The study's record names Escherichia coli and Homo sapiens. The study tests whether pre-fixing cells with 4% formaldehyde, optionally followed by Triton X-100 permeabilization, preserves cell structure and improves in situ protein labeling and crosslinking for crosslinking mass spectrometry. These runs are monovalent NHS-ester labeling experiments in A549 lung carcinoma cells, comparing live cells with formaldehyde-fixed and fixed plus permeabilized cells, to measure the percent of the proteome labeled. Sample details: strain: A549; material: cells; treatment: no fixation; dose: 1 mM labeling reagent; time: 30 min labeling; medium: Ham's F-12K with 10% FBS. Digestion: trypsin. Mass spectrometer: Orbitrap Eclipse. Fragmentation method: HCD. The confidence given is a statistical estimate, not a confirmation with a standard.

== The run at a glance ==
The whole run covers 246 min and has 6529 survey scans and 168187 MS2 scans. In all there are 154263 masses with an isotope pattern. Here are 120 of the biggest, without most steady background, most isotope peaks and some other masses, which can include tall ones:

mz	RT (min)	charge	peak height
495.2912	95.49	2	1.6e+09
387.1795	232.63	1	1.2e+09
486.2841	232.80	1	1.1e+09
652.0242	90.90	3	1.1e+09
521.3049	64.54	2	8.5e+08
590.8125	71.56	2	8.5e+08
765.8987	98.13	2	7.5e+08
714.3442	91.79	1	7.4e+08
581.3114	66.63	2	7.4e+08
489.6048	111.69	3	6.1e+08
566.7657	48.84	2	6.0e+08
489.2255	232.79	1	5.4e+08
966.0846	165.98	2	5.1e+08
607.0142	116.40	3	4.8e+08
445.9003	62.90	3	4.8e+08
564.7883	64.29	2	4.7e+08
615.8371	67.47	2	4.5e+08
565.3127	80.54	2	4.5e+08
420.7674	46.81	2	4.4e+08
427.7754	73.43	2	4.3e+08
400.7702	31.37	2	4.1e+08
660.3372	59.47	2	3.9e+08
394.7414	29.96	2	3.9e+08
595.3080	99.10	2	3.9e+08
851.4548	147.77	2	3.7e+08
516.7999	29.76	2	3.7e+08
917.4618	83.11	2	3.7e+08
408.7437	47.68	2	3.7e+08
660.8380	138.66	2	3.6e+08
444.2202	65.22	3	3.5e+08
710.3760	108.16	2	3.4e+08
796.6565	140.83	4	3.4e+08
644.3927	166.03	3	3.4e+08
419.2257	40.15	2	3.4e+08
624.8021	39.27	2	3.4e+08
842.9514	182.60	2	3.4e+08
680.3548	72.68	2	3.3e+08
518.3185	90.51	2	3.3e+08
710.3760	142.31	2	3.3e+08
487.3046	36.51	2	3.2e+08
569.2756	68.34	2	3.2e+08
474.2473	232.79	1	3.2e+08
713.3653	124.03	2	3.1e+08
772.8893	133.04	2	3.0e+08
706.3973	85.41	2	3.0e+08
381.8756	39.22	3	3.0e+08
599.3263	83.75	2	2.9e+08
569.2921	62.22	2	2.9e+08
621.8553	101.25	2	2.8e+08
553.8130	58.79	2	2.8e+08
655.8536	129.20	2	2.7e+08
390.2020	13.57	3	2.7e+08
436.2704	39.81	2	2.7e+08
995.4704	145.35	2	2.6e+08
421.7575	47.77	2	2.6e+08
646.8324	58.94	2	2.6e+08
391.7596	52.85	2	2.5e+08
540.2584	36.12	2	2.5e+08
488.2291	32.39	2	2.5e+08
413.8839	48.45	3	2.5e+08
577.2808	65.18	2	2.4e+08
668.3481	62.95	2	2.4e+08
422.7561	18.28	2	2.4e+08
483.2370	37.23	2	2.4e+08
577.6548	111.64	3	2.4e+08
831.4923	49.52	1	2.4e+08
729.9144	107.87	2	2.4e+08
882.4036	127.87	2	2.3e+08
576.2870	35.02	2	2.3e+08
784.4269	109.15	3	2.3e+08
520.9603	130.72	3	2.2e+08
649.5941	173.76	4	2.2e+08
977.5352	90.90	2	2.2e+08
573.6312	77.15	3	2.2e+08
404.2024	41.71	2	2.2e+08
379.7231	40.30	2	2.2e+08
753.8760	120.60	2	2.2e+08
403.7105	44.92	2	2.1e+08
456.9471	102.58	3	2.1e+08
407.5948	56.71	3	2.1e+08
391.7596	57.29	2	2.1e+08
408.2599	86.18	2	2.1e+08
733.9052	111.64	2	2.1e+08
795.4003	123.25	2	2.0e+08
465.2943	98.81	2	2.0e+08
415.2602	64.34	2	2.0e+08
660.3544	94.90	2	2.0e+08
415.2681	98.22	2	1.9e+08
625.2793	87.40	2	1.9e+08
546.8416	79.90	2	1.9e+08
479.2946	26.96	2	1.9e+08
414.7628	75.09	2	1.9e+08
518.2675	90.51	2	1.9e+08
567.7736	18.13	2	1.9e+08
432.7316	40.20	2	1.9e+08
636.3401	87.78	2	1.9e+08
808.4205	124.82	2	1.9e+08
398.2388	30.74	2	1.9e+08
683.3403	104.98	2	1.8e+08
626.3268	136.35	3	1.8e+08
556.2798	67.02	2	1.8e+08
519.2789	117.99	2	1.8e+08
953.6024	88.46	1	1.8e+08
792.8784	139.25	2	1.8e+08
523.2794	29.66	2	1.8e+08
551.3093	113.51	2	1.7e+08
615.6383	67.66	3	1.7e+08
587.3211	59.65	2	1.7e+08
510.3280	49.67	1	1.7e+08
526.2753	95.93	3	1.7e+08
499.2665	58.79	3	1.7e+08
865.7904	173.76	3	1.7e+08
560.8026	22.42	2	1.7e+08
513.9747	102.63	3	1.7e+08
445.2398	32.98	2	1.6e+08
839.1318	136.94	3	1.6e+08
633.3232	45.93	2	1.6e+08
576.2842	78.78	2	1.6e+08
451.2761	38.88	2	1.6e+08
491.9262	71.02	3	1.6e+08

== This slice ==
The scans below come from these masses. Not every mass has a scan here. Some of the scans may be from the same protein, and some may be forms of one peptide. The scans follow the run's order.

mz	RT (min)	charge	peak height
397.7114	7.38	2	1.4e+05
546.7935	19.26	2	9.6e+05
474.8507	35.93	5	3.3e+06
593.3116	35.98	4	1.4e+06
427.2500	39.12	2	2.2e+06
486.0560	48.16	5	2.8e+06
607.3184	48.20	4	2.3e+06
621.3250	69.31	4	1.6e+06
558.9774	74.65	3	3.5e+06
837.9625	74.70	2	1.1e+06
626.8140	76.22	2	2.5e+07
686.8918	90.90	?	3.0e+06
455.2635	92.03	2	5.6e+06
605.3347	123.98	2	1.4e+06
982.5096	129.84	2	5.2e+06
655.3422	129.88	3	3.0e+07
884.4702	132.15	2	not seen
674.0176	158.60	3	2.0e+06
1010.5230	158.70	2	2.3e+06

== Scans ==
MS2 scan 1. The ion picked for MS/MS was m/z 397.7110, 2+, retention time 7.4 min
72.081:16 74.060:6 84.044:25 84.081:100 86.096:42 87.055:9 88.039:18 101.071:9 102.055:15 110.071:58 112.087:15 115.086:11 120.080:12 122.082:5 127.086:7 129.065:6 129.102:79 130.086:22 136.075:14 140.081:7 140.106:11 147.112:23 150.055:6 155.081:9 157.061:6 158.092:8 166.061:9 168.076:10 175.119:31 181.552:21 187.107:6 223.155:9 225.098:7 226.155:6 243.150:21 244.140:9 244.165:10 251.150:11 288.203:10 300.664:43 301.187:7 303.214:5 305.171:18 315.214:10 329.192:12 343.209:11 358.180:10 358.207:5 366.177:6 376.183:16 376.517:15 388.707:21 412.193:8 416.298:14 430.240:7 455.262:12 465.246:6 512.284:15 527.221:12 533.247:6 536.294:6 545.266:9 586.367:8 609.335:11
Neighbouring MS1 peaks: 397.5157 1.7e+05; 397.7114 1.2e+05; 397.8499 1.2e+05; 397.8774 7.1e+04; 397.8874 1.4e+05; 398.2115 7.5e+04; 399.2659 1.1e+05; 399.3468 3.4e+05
Peptide: QGPGPGGPK
Probability: 99%
Peak annotations: [(84.081, "immonium K-NH3"), (129.102, "y1-H2O"), (84.044, "immonium Q-NH3"), (147.112, "y1"), (130.086, "y1-NH3"), (388.707, "p-H2O 2+"), (305.171, "y7 2+"), (512.284, "y6"), (455.262, "y5"), (609.335, "y7"), (168.076, "b2-H2O"), (244.165, "y2"), (101.071, "a1"), (158.092, "a2"), (301.187, "y3"), (533.247, "b7-H2O"), (226.155, "y2-H2O"), (358.207, "y4")]

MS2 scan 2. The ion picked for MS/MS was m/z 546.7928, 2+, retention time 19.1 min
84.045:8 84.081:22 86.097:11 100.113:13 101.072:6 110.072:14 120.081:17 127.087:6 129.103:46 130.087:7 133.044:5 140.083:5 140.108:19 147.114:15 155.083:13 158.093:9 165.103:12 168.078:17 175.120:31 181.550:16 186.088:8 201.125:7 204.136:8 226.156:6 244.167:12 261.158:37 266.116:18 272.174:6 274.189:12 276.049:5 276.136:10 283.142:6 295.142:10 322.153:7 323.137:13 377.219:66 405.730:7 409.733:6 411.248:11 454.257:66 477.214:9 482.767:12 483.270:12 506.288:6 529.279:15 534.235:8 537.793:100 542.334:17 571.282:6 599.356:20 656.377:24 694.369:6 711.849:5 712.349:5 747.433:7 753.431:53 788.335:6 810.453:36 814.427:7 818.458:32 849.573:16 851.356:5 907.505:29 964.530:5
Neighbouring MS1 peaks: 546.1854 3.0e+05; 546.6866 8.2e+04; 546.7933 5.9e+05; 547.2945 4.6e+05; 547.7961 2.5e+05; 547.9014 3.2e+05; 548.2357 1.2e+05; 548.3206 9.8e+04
Relative to scan 1, the neutral mass is about 298.16 Da heavier. Shared peaks include scan 1's y1. Moved by the same mass: that scan's y2 to 542.334 (y5 here), y3 to 599.356 (y6 here), y4 to 656.377 (y7 here), y5 to 753.431 (y8 here), y6 to 810.453 (y9 here).
Peptide: QGPGPGGPK(prop)GGK
Probability: 85%
Alternatives: anything else (15%)
Peak annotations: [(537.793, "p-H2O 2+"), (377.219, "y8 2+"), (454.257, "y10 2+"), (753.431, "y8"), (129.103, "y1-H2O"), (261.158, "y3"), (810.453, "y9"), (907.505, "y10"), (656.377, "y7"), (84.081, "immonium K-NH3"), (599.356, "y6"), (266.116, "b3-NH3"), (168.078, "b2-H2O"), (542.334, "y5"), (147.114, "y1"), (323.137, "b4-NH3"), (155.083, "internal-GP"), (483.270, "y11 2+ iso1"), (482.767, "y11 2+"), (477.214, "b6-NH3"), (158.093, "a2"), (204.136, "y2"), (534.235, "b7-NH3"), (186.088, "b2"), (84.045, "immonium Q-NH3"), (322.153, "b4-H2O"), (130.087, "y1-NH3"), (405.730, "y9 2+"), (814.427, "b9-H2O"), (101.072, "a1"), (283.142, "b3"), (127.087, "internal-GP-CO"), (964.530, "y11")]

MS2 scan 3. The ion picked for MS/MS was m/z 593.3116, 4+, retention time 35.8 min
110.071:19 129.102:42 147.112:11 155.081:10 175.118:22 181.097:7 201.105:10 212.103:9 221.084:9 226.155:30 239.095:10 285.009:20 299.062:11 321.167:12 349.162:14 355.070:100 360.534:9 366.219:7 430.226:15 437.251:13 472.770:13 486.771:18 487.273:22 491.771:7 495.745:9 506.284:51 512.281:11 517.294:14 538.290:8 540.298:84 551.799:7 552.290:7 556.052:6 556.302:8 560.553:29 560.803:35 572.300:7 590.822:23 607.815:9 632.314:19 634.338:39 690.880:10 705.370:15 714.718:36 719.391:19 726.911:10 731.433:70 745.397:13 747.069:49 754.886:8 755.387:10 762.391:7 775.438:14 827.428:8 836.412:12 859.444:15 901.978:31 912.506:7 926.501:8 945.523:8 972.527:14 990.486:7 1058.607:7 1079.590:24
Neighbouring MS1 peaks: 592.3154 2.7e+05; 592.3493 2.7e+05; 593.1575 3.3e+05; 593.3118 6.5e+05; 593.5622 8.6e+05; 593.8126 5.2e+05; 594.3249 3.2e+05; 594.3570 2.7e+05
Peptide: MPGGPKPGGGPGLSTPGGHPKPPHR
Probability: 99%
Peak annotations: [(540.298, "y10 2+"), (731.433, "y6"), (506.284, "y4"), (747.069, "y24 3+"), (634.338, "y12 2+"), (714.718, "y23 3+"), (560.803, "y24 4+ iso1"), (901.978, "y19 2+"), (226.155, "internal-PK"), (560.553, "y24 4+"), (1079.590, "y10"), (590.822, "y11 2+"), (175.118, "y1"), (110.071, "immonium H"), (719.391, "y14 2+"), (349.162, "internal-PGGH"), (437.251, "internal-PGGPK"), (836.412, "b10"), (512.281, "y15 3+"), (690.880, "y13 2+"), (201.105, "a2"), (155.081, "internal-PG"), (360.534, "y10 3+"), (212.103, "internal-PGG"), (495.745, "b12 2+"), (366.219, "y6 2+"), (552.290, "b13 2+"), (990.486, "b12"), (491.771, "y9 2+")]

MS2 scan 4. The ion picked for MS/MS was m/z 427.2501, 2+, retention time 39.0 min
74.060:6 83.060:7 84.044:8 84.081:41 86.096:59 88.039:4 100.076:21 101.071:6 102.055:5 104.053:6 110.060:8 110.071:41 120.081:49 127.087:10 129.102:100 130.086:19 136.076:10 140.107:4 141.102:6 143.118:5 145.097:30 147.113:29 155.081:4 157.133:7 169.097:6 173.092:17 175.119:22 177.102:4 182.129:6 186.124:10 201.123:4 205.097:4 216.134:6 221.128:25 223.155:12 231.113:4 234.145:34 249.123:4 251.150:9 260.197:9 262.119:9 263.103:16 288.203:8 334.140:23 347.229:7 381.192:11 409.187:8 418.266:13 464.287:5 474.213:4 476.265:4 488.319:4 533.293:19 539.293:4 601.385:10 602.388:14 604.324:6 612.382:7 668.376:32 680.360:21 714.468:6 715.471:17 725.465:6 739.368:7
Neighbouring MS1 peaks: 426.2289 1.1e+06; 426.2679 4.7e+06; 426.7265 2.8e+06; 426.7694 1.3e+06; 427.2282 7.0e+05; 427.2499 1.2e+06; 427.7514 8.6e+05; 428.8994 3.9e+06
Peptide: GKGFGFIK
Probability: 95%
Peak annotations: [(129.102, "y1-H2O"), (86.096, "immonium L/I"), (120.081, "immonium F"), (84.081, "immonium K-NH3"), (668.376, "y6"), (147.113, "y1"), (130.086, "y1-NH3"), (186.124, "b2"), (260.197, "y2"), (262.119, "internal-GFG"), (409.187, "internal-GFGF"), (169.097, "b2-NH3"), (464.287, "y4")]
Further peaks fit a co-eluting peptide: ATFDAISK (2+), giving b2 173.092, y2 234.145, y3 347.229, y4 418.266, y5 533.293, y6 680.360

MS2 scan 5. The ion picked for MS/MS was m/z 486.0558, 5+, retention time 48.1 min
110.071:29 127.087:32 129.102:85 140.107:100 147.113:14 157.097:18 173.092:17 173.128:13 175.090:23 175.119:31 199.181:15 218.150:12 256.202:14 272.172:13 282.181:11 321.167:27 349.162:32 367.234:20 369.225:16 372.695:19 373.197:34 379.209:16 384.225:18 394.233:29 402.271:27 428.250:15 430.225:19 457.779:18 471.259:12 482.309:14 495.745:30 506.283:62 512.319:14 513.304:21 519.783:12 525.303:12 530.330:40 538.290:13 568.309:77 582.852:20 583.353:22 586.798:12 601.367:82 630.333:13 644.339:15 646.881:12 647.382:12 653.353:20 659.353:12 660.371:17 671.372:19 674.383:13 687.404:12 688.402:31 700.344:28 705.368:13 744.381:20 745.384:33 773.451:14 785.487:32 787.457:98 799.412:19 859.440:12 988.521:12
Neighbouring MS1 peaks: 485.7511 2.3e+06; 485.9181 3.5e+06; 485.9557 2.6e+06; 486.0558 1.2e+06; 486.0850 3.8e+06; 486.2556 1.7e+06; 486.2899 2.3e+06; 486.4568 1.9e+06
Peptide: MPGGPKPGGGPGLSTPGGHPK(prop)PPHR
Probability: 40%
Alternatives: anything else (60%)
Peak annotations: [(787.457, "y6"), (568.309, "y10 2+"), (506.283, "y4"), (349.162, "internal-PGGH"), (175.119, "y1"), (495.745, "b12 2+"), (110.071, "immonium H"), (394.233, "y6 2+"), (379.209, "y10 3+"), (630.333, "internal-PGGHPK(prop)"), (519.783, "y9 2+"), (586.798, "b14-H2O 2+")]

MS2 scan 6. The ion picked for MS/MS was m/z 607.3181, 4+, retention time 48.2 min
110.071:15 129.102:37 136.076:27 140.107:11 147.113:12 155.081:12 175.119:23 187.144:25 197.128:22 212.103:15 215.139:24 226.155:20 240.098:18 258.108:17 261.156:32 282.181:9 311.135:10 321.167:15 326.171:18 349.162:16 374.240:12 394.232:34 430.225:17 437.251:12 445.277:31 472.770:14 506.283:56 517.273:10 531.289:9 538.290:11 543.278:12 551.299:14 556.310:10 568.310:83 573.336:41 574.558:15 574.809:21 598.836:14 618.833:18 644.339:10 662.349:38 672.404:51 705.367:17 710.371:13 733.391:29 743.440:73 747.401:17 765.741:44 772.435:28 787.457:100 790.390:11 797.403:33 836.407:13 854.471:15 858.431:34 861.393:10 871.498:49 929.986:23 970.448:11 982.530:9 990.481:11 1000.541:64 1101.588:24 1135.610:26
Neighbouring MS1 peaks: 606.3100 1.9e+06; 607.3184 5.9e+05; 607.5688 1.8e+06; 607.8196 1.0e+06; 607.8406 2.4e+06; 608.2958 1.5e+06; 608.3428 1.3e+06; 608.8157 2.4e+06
Against scan 3, the neutral mass is about 56.03 Da heavier. The peaks in common include that scan's b10, b12, y1 and y4. Moved by the same mass, divided by the ion's charge: that scan's y6 to 787.457, y6 2+ to 394.232, y10 to 1135.610, y10 2+ to 568.310, y11 2+ to 618.833.
Peptide: MPGGPKPGGGPGLSTPGGHPK(prop)PPHR
Probability: 90%
Peak annotations: [(787.457, "y6"), (568.310, "y10 2+"), (506.283, "y4"), (765.741, "y24 3+"), (662.349, "y12 2+"), (394.232, "y6 2+"), (733.391, "y23 3+"), (1135.610, "y10"), (175.119, "y1"), (929.986, "y19 2+"), (574.809, "y24 4+ iso1"), (618.833, "y11 2+"), (747.401, "y14 2+"), (349.162, "internal-PGGH"), (110.071, "immonium H"), (212.103, "internal-PGG"), (574.558, "y24 4+"), (836.407, "b10"), (710.371, "y13-NH3 2+"), (437.251, "internal-PGGPK"), (543.278, "b13-H2O 2+"), (990.481, "b12")]

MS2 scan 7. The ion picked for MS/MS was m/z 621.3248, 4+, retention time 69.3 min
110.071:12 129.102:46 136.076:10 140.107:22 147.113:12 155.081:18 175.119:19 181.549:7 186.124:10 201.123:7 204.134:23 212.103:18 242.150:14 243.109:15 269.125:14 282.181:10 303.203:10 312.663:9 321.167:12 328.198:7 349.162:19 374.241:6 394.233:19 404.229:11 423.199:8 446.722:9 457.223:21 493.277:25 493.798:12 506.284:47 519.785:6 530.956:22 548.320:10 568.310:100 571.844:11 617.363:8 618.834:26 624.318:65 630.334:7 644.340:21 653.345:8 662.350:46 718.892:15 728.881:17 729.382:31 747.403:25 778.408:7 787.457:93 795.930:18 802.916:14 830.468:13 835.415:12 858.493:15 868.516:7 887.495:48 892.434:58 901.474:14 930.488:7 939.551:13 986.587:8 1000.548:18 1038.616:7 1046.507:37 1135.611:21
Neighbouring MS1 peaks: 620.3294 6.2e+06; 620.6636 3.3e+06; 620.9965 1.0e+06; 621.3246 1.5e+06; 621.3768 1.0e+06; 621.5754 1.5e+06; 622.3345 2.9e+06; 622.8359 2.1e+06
Peptide: MPGGPK(prop)PGGGPGLSTPGGHPK(prop)PPHR
Probability: 40%
Alternatives: anything else (60%)
Peak annotations: [(568.310, "y10 2+"), (787.457, "y6"), (624.318, "b6"), (892.434, "b10"), (506.284, "y4"), (662.350, "y12 2+"), (1046.507, "b12"), (618.834, "y11 2+"), (493.277, "internal-PGGPK(prop)"), (747.403, "y14 2+"), (530.956, "y15 3+"), (1135.611, "y10"), (175.119, "y1"), (394.233, "y6 2+"), (349.162, "internal-PGGH"), (155.081, "internal-PG"), (795.930, "y15 2+"), (212.103, "internal-PGG"), (718.892, "y13 2+"), (269.125, "internal-PGGG"), (110.071, "immonium H"), (835.415, "b9"), (282.181, "internal-PK(prop)"), (446.722, "b10 2+"), (312.663, "b6 2+"), (423.199, "internal-PGGGPG"), (653.345, "y12-H2O 2+"), (201.123, "internal-LS"), (630.334, "internal-PGGHPK(prop)"), (519.785, "y9 2+")]

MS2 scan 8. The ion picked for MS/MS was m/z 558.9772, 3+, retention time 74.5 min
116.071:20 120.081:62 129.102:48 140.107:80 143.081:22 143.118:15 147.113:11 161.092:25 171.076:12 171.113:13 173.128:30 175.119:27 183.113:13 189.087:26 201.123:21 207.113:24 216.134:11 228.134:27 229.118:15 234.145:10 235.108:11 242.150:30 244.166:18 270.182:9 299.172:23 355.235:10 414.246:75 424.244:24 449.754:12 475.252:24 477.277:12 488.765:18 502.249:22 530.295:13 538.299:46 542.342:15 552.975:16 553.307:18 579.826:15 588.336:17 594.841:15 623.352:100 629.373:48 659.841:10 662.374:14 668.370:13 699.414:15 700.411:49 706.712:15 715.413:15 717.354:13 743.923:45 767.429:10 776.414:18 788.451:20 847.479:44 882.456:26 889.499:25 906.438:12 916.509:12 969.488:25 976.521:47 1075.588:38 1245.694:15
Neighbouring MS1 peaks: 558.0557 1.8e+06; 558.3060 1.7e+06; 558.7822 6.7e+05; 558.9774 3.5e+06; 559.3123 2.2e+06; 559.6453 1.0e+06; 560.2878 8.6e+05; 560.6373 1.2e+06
Peptide: STGK(prop)GIVEFASKPAAR
Probability: 90%
Peak annotations: [(623.352, "y12 2+"), (414.246, "y4"), (120.081, "immonium F"), (700.411, "y7"), (629.373, "y6"), (976.521, "y9"), (538.299, "y10 2+"), (743.923, "y14 2+"), (847.479, "y8"), (1075.588, "y10"), (242.150, "internal-GK(prop)"), (175.119, "y1"), (189.087, "b2"), (161.092, "a2"), (424.244, "y8 2+"), (299.172, "internal-GK(prop)G"), (143.081, "internal-AA"), (201.123, "internal-VE-CO"), (553.307, "p-NH3 3+"), (488.765, "y9 2+"), (552.975, "p-H2O 3+"), (1245.694, "y12"), (143.118, "internal-GI-CO"), (715.413, "y13 2+"), (229.118, "internal-VE"), (594.841, "y11 2+"), (542.342, "y5"), (171.113, "internal-GI"), (477.277, "y13 3+"), (171.076, "b2-H2O"), (216.134, "internal-SK"), (355.235, "internal-K(prop)GI"), (270.182, "internal-GIV")]

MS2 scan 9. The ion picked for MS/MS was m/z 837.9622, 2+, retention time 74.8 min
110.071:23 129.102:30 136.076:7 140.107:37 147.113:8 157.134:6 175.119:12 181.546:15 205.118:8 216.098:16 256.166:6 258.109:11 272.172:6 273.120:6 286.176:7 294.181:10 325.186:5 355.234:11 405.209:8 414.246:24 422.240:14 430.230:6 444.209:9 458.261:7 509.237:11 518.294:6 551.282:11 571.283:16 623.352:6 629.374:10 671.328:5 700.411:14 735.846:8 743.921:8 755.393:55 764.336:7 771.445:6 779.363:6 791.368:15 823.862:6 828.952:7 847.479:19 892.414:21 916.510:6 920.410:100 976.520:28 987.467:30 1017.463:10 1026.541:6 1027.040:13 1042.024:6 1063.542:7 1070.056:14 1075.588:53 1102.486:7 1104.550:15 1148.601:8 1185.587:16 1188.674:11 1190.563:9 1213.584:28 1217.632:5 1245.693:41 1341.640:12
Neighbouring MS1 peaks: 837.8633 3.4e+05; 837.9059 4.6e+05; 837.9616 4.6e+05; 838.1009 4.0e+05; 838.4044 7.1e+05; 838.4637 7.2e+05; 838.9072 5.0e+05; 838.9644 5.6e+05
Same neutral mass as scan 8, in a different charge state and at about the same time. The peaks in common include that scan's y6, y7, y8, y9, y10, y12, y12 2+ and y14 2+.
Peptide: STGK(prop)GIVEFASKPAAR
Probability: 90%
Peak annotations: [(1075.588, "y10"), (1245.693, "y12"), (976.520, "y9"), (414.246, "y4"), (847.479, "y8"), (700.411, "y7"), (175.119, "y1"), (355.234, "internal-K(prop)GI"), (1188.674, "y11"), (629.374, "y6"), (743.921, "y14 2+"), (828.952, "p-H2O 2+"), (430.230, "b4"), (623.352, "y12 2+")]

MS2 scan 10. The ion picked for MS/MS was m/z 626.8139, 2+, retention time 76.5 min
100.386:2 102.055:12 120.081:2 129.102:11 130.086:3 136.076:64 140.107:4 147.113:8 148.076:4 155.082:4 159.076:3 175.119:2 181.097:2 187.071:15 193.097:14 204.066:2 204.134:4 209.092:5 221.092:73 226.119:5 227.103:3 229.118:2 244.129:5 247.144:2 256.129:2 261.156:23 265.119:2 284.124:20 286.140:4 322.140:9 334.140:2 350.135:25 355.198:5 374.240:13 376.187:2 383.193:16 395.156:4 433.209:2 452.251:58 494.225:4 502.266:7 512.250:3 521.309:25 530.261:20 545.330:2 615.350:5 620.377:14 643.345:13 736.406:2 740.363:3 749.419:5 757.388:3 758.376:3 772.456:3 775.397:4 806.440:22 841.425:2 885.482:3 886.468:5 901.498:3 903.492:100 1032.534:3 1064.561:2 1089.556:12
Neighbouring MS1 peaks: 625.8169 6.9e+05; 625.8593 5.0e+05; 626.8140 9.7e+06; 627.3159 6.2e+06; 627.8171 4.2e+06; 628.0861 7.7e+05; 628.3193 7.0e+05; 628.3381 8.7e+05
Peptide: YGEPGEVFINK
Probability: 99%
Peak annotations: [(903.492, "y8"), (221.092, "b2"), (136.076, "immonium Y"), (452.251, "y8 2+"), (521.309, "y4"), (350.135, "b3"), (261.156, "y2"), (806.440, "y7"), (530.261, "internal-PGEVF"), (284.124, "internal-GEP"), (383.193, "internal-PGEV"), (187.071, "internal-GE"), (193.097, "a2"), (620.377, "y5"), (643.345, "internal-PGEVFI"), (374.240, "y3"), (102.055, "immonium E"), (1089.556, "y10"), (129.102, "y1-H2O"), (322.140, "a3"), (147.113, "y1"), (209.092, "internal-EP-H2O"), (886.468, "y8-NH3"), (244.129, "y2-NH3"), (749.419, "y6"), (155.082, "internal-PG"), (286.140, "internal-GEV"), (227.103, "internal-EP"), (885.482, "y8-H2O"), (130.086, "y1-NH3"), (159.076, "internal-GE-CO"), (1032.534, "y9"), (433.209, "internal-GEVF"), (376.187, "internal-EVF"), (247.144, "internal-VF"), (120.081, "immonium F"), (229.118, "internal-EV")]

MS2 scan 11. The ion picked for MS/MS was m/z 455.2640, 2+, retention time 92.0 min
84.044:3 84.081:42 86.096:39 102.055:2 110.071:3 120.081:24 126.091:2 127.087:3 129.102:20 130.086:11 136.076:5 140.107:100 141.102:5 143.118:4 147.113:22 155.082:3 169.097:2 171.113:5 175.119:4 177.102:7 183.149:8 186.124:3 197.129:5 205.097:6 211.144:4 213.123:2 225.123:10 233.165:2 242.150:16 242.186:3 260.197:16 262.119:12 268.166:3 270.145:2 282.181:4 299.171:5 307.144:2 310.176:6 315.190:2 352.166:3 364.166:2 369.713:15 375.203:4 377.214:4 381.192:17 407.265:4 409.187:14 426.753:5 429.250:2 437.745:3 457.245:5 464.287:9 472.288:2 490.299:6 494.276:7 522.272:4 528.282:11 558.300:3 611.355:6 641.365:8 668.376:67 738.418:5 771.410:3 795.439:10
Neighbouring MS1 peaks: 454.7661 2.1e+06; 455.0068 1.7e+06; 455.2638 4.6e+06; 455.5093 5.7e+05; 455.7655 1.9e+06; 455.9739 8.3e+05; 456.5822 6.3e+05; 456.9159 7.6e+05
Compared with scan 4, the neutral mass is about 56.03 Da heavier. Shared peaks include scan 4's y1, y2, y4 and y6. Moved by the same mass: that scan's b2 to 242.150.
Peptide: GK(prop)GFGFIK
Probability: 90%
Peak annotations: [(668.376, "y6"), (84.081, "immonium K-NH3"), (86.096, "immonium L/I"), (120.081, "immonium F"), (147.113, "y1"), (129.102, "y1-H2O"), (260.197, "y2"), (242.150, "b2"), (409.187, "internal-GFGF"), (262.119, "internal-GFG"), (130.086, "y1-NH3"), (225.123, "b2-NH3"), (464.287, "y4"), (611.355, "y5"), (426.753, "y7 2+"), (299.171, "b3"), (407.265, "y3"), (352.166, "internal-FGF"), (242.186, "y2-H2O")]

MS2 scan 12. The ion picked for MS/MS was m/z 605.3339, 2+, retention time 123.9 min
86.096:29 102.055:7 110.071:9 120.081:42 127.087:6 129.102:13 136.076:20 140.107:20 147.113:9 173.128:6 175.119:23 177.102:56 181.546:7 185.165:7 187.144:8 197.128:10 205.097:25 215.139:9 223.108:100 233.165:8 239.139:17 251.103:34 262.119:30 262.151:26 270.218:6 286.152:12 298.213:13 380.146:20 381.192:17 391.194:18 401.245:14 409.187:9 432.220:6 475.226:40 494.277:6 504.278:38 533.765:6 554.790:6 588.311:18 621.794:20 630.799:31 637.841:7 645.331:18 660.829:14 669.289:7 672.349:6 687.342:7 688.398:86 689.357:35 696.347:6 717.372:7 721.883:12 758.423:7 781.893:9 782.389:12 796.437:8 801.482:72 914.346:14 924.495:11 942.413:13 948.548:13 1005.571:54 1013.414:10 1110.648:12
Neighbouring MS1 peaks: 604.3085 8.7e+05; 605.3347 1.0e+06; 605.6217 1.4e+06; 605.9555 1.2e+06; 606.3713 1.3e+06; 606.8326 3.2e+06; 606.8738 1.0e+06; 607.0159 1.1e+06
Peptide: GFGFIK(prop)LESR
Probability: 90%
Peak annotations: [(688.398, "y5"), (801.482, "y6"), (177.102, "a2"), (1005.571, "y8"), (120.081, "immonium F"), (504.278, "y4"), (262.119, "b3"), (86.096, "immonium L/I"), (262.151, "y2"), (205.097, "b2"), (175.119, "y1"), (391.194, "y3"), (381.192, "a4"), (401.245, "y6 2+"), (948.548, "y7"), (298.213, "internal-IK(prop)"), (409.187, "b4"), (102.055, "immonium E"), (270.218, "internal-IK(prop)-CO")]

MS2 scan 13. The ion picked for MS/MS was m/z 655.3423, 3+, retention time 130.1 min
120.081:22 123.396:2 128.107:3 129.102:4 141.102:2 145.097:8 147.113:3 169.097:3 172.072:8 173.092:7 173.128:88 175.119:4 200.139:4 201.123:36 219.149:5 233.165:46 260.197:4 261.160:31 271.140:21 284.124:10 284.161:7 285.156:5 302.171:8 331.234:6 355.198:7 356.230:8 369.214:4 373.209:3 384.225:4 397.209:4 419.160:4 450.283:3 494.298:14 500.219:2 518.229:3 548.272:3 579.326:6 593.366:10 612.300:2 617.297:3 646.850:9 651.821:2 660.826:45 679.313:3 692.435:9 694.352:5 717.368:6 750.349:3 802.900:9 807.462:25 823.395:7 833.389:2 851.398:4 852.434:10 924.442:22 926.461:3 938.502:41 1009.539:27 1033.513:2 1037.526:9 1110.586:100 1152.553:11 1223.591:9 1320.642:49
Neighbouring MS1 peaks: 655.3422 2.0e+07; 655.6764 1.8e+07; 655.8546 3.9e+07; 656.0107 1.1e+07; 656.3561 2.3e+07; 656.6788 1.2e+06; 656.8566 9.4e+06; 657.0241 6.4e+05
Peptide: LFVGNLPADITEDEFKR
Probability: 99%
Peak annotations: [(1320.642, "y11"), (233.165, "a2"), (660.826, "y11 2+"), (261.160, "b2"), (120.081, "immonium F"), (924.442, "y7"), (271.140, "internal-VGN"), (1152.553, "y9"), (852.434, "y15 2+"), (284.124, "internal-PAD"), (802.900, "y14 2+"), (1223.591, "y10"), (1037.526, "y8"), (823.395, "y6"), (579.326, "y4"), (717.368, "y12 2+"), (694.352, "y5"), (285.156, "internal-GNL"), (175.119, "y1"), (397.209, "internal-LPAD"), (384.225, "internal-VGNL"), (450.283, "y3"), (612.300, "y10 2+"), (651.821, "y11-H2O 2+")]
Further peaks fit a co-eluting peptide: TVTAMDVVYALK (2+), giving y1 147.113, b2 201.123, y2 260.197, b3 302.171, y3 331.234, b4 373.209, y4 494.298, y5 593.366, y6 692.435, y7 807.462, y8 938.502, y9 1009.539, y10 1110.586

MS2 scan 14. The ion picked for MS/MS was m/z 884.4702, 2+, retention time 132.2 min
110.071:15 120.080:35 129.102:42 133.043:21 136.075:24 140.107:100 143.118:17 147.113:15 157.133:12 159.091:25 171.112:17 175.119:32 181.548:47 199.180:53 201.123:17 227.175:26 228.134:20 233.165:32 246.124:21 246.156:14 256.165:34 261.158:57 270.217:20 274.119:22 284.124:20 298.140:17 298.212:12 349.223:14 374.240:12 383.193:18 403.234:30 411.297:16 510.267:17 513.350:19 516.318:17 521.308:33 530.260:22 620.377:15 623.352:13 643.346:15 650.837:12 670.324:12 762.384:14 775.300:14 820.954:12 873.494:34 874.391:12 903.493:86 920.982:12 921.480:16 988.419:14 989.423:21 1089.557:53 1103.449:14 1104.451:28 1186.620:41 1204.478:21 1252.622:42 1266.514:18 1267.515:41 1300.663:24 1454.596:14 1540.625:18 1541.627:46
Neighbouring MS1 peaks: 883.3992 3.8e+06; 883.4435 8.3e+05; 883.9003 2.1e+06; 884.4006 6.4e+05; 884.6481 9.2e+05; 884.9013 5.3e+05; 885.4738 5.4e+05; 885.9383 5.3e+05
Against scan 10, the neutral mass is about 515.31 Da heavier. The peaks in common include scan 10's y1, y3, y4, y5, y8 and y10.
Peptide: LFAK(prop)YGEPGEVFINK
Probability: 90%
Peak annotations: [(903.493, "y8"), (261.158, "b2"), (1089.557, "y10"), (1252.622, "y11"), (129.102, "y1-H2O"), (120.080, "immonium F"), (521.308, "y4"), (233.165, "a2"), (403.234, "internal-FAK(prop)"), (136.075, "immonium Y"), (530.260, "internal-PGEVF"), (284.124, "internal-GEP"), (383.193, "internal-PGEV"), (516.318, "b4"), (510.267, "b9 2+"), (147.113, "y1"), (643.346, "internal-PGEVFI"), (620.377, "y5"), (374.240, "y3")]

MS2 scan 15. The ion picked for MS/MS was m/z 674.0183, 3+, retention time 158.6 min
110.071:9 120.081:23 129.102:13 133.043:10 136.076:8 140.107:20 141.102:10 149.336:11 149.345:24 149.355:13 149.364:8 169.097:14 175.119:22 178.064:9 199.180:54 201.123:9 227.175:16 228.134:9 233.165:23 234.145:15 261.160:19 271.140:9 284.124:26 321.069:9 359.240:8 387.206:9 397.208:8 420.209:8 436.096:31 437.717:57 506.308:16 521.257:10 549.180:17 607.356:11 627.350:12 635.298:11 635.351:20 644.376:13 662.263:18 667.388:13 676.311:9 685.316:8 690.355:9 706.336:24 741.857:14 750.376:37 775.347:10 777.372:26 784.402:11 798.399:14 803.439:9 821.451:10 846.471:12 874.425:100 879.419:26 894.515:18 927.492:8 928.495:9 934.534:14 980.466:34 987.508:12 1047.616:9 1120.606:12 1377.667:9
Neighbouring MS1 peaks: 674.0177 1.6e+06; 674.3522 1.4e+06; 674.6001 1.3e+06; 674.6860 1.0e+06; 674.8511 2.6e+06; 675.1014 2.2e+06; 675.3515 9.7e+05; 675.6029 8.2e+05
Relative to scan 13, this peptide measures about 56.03 Da heavier. The peaks in common include that scan's b2 and y1. Shifted by that mass: that scan's y3 to 506.308, y4 to 635.351, y5 to 750.376, y6 to 879.419, y7 to 980.466.
Peptide: LFVGNLPADITEDEFK(prop)R
Probability: 90%
Peak annotations: [(750.376, "y5"), (980.466, "y7"), (879.419, "y6"), (284.124, "internal-PAD"), (233.165, "a2"), (120.081, "immonium F"), (175.119, "y1"), (635.351, "y4"), (261.160, "b2"), (506.308, "y3"), (644.376, "b6"), (627.350, "b6-NH3"), (271.140, "internal-VGN"), (928.495, "b9 iso1"), (397.208, "internal-LPAD"), (927.492, "b9"), (359.240, "y2")]

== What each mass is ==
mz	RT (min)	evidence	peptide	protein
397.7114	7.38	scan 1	QGPGPGGPK	SFPQ
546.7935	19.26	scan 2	QGPGPGGPK(prop)GGK	SFPQ
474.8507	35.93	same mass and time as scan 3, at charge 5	MPGGPKPGGGPGLSTPGGHPKPPHR	SFPQ
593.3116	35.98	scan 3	MPGGPKPGGGPGLSTPGGHPKPPHR	SFPQ
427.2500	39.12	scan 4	GKGFGFIK	SFPQ
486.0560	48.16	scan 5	MPGGPKPGGGPGLSTPGGHPK(prop)PPHR (only a guess)	SFPQ, if the peptide is right
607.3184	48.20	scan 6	MPGGPKPGGGPGLSTPGGHPK(prop)PPHR	SFPQ
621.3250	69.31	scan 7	MPGGPK(prop)PGGGPGLSTPGGHPK(prop)PPHR (only a guess)	SFPQ, if the peptide is right
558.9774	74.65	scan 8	STGK(prop)GIVEFASKPAAR	SFPQ
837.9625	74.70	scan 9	STGK(prop)GIVEFASKPAAR	SFPQ
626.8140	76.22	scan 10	YGEPGEVFINK	SFPQ
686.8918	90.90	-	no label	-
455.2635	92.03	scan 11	GK(prop)GFGFIK	SFPQ
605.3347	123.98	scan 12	GFGFIK(prop)LESR	SFPQ
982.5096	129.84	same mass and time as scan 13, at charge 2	LFVGNLPADITEDEFKR	SFPQ
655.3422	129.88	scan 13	LFVGNLPADITEDEFKR	SFPQ
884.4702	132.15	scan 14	LFAK(prop)YGEPGEVFINK	SFPQ
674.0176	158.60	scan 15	LFVGNLPADITEDEFK(prop)R	SFPQ
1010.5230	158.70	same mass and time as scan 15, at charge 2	LFVGNLPADITEDEFK(prop)R	SFPQ

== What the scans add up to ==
- Scans 1, 2, 3, 4, 6, 8, 9, 10, 11, 12, 13, 14 and 15: 9 peptides of Splicing factor, proline- and glutamine-rich (SFPQ, P23246). These scans cover residues 200-236, 299-342 and 410-425 of its 707 residues. Scans 5 and 7 may belong here too.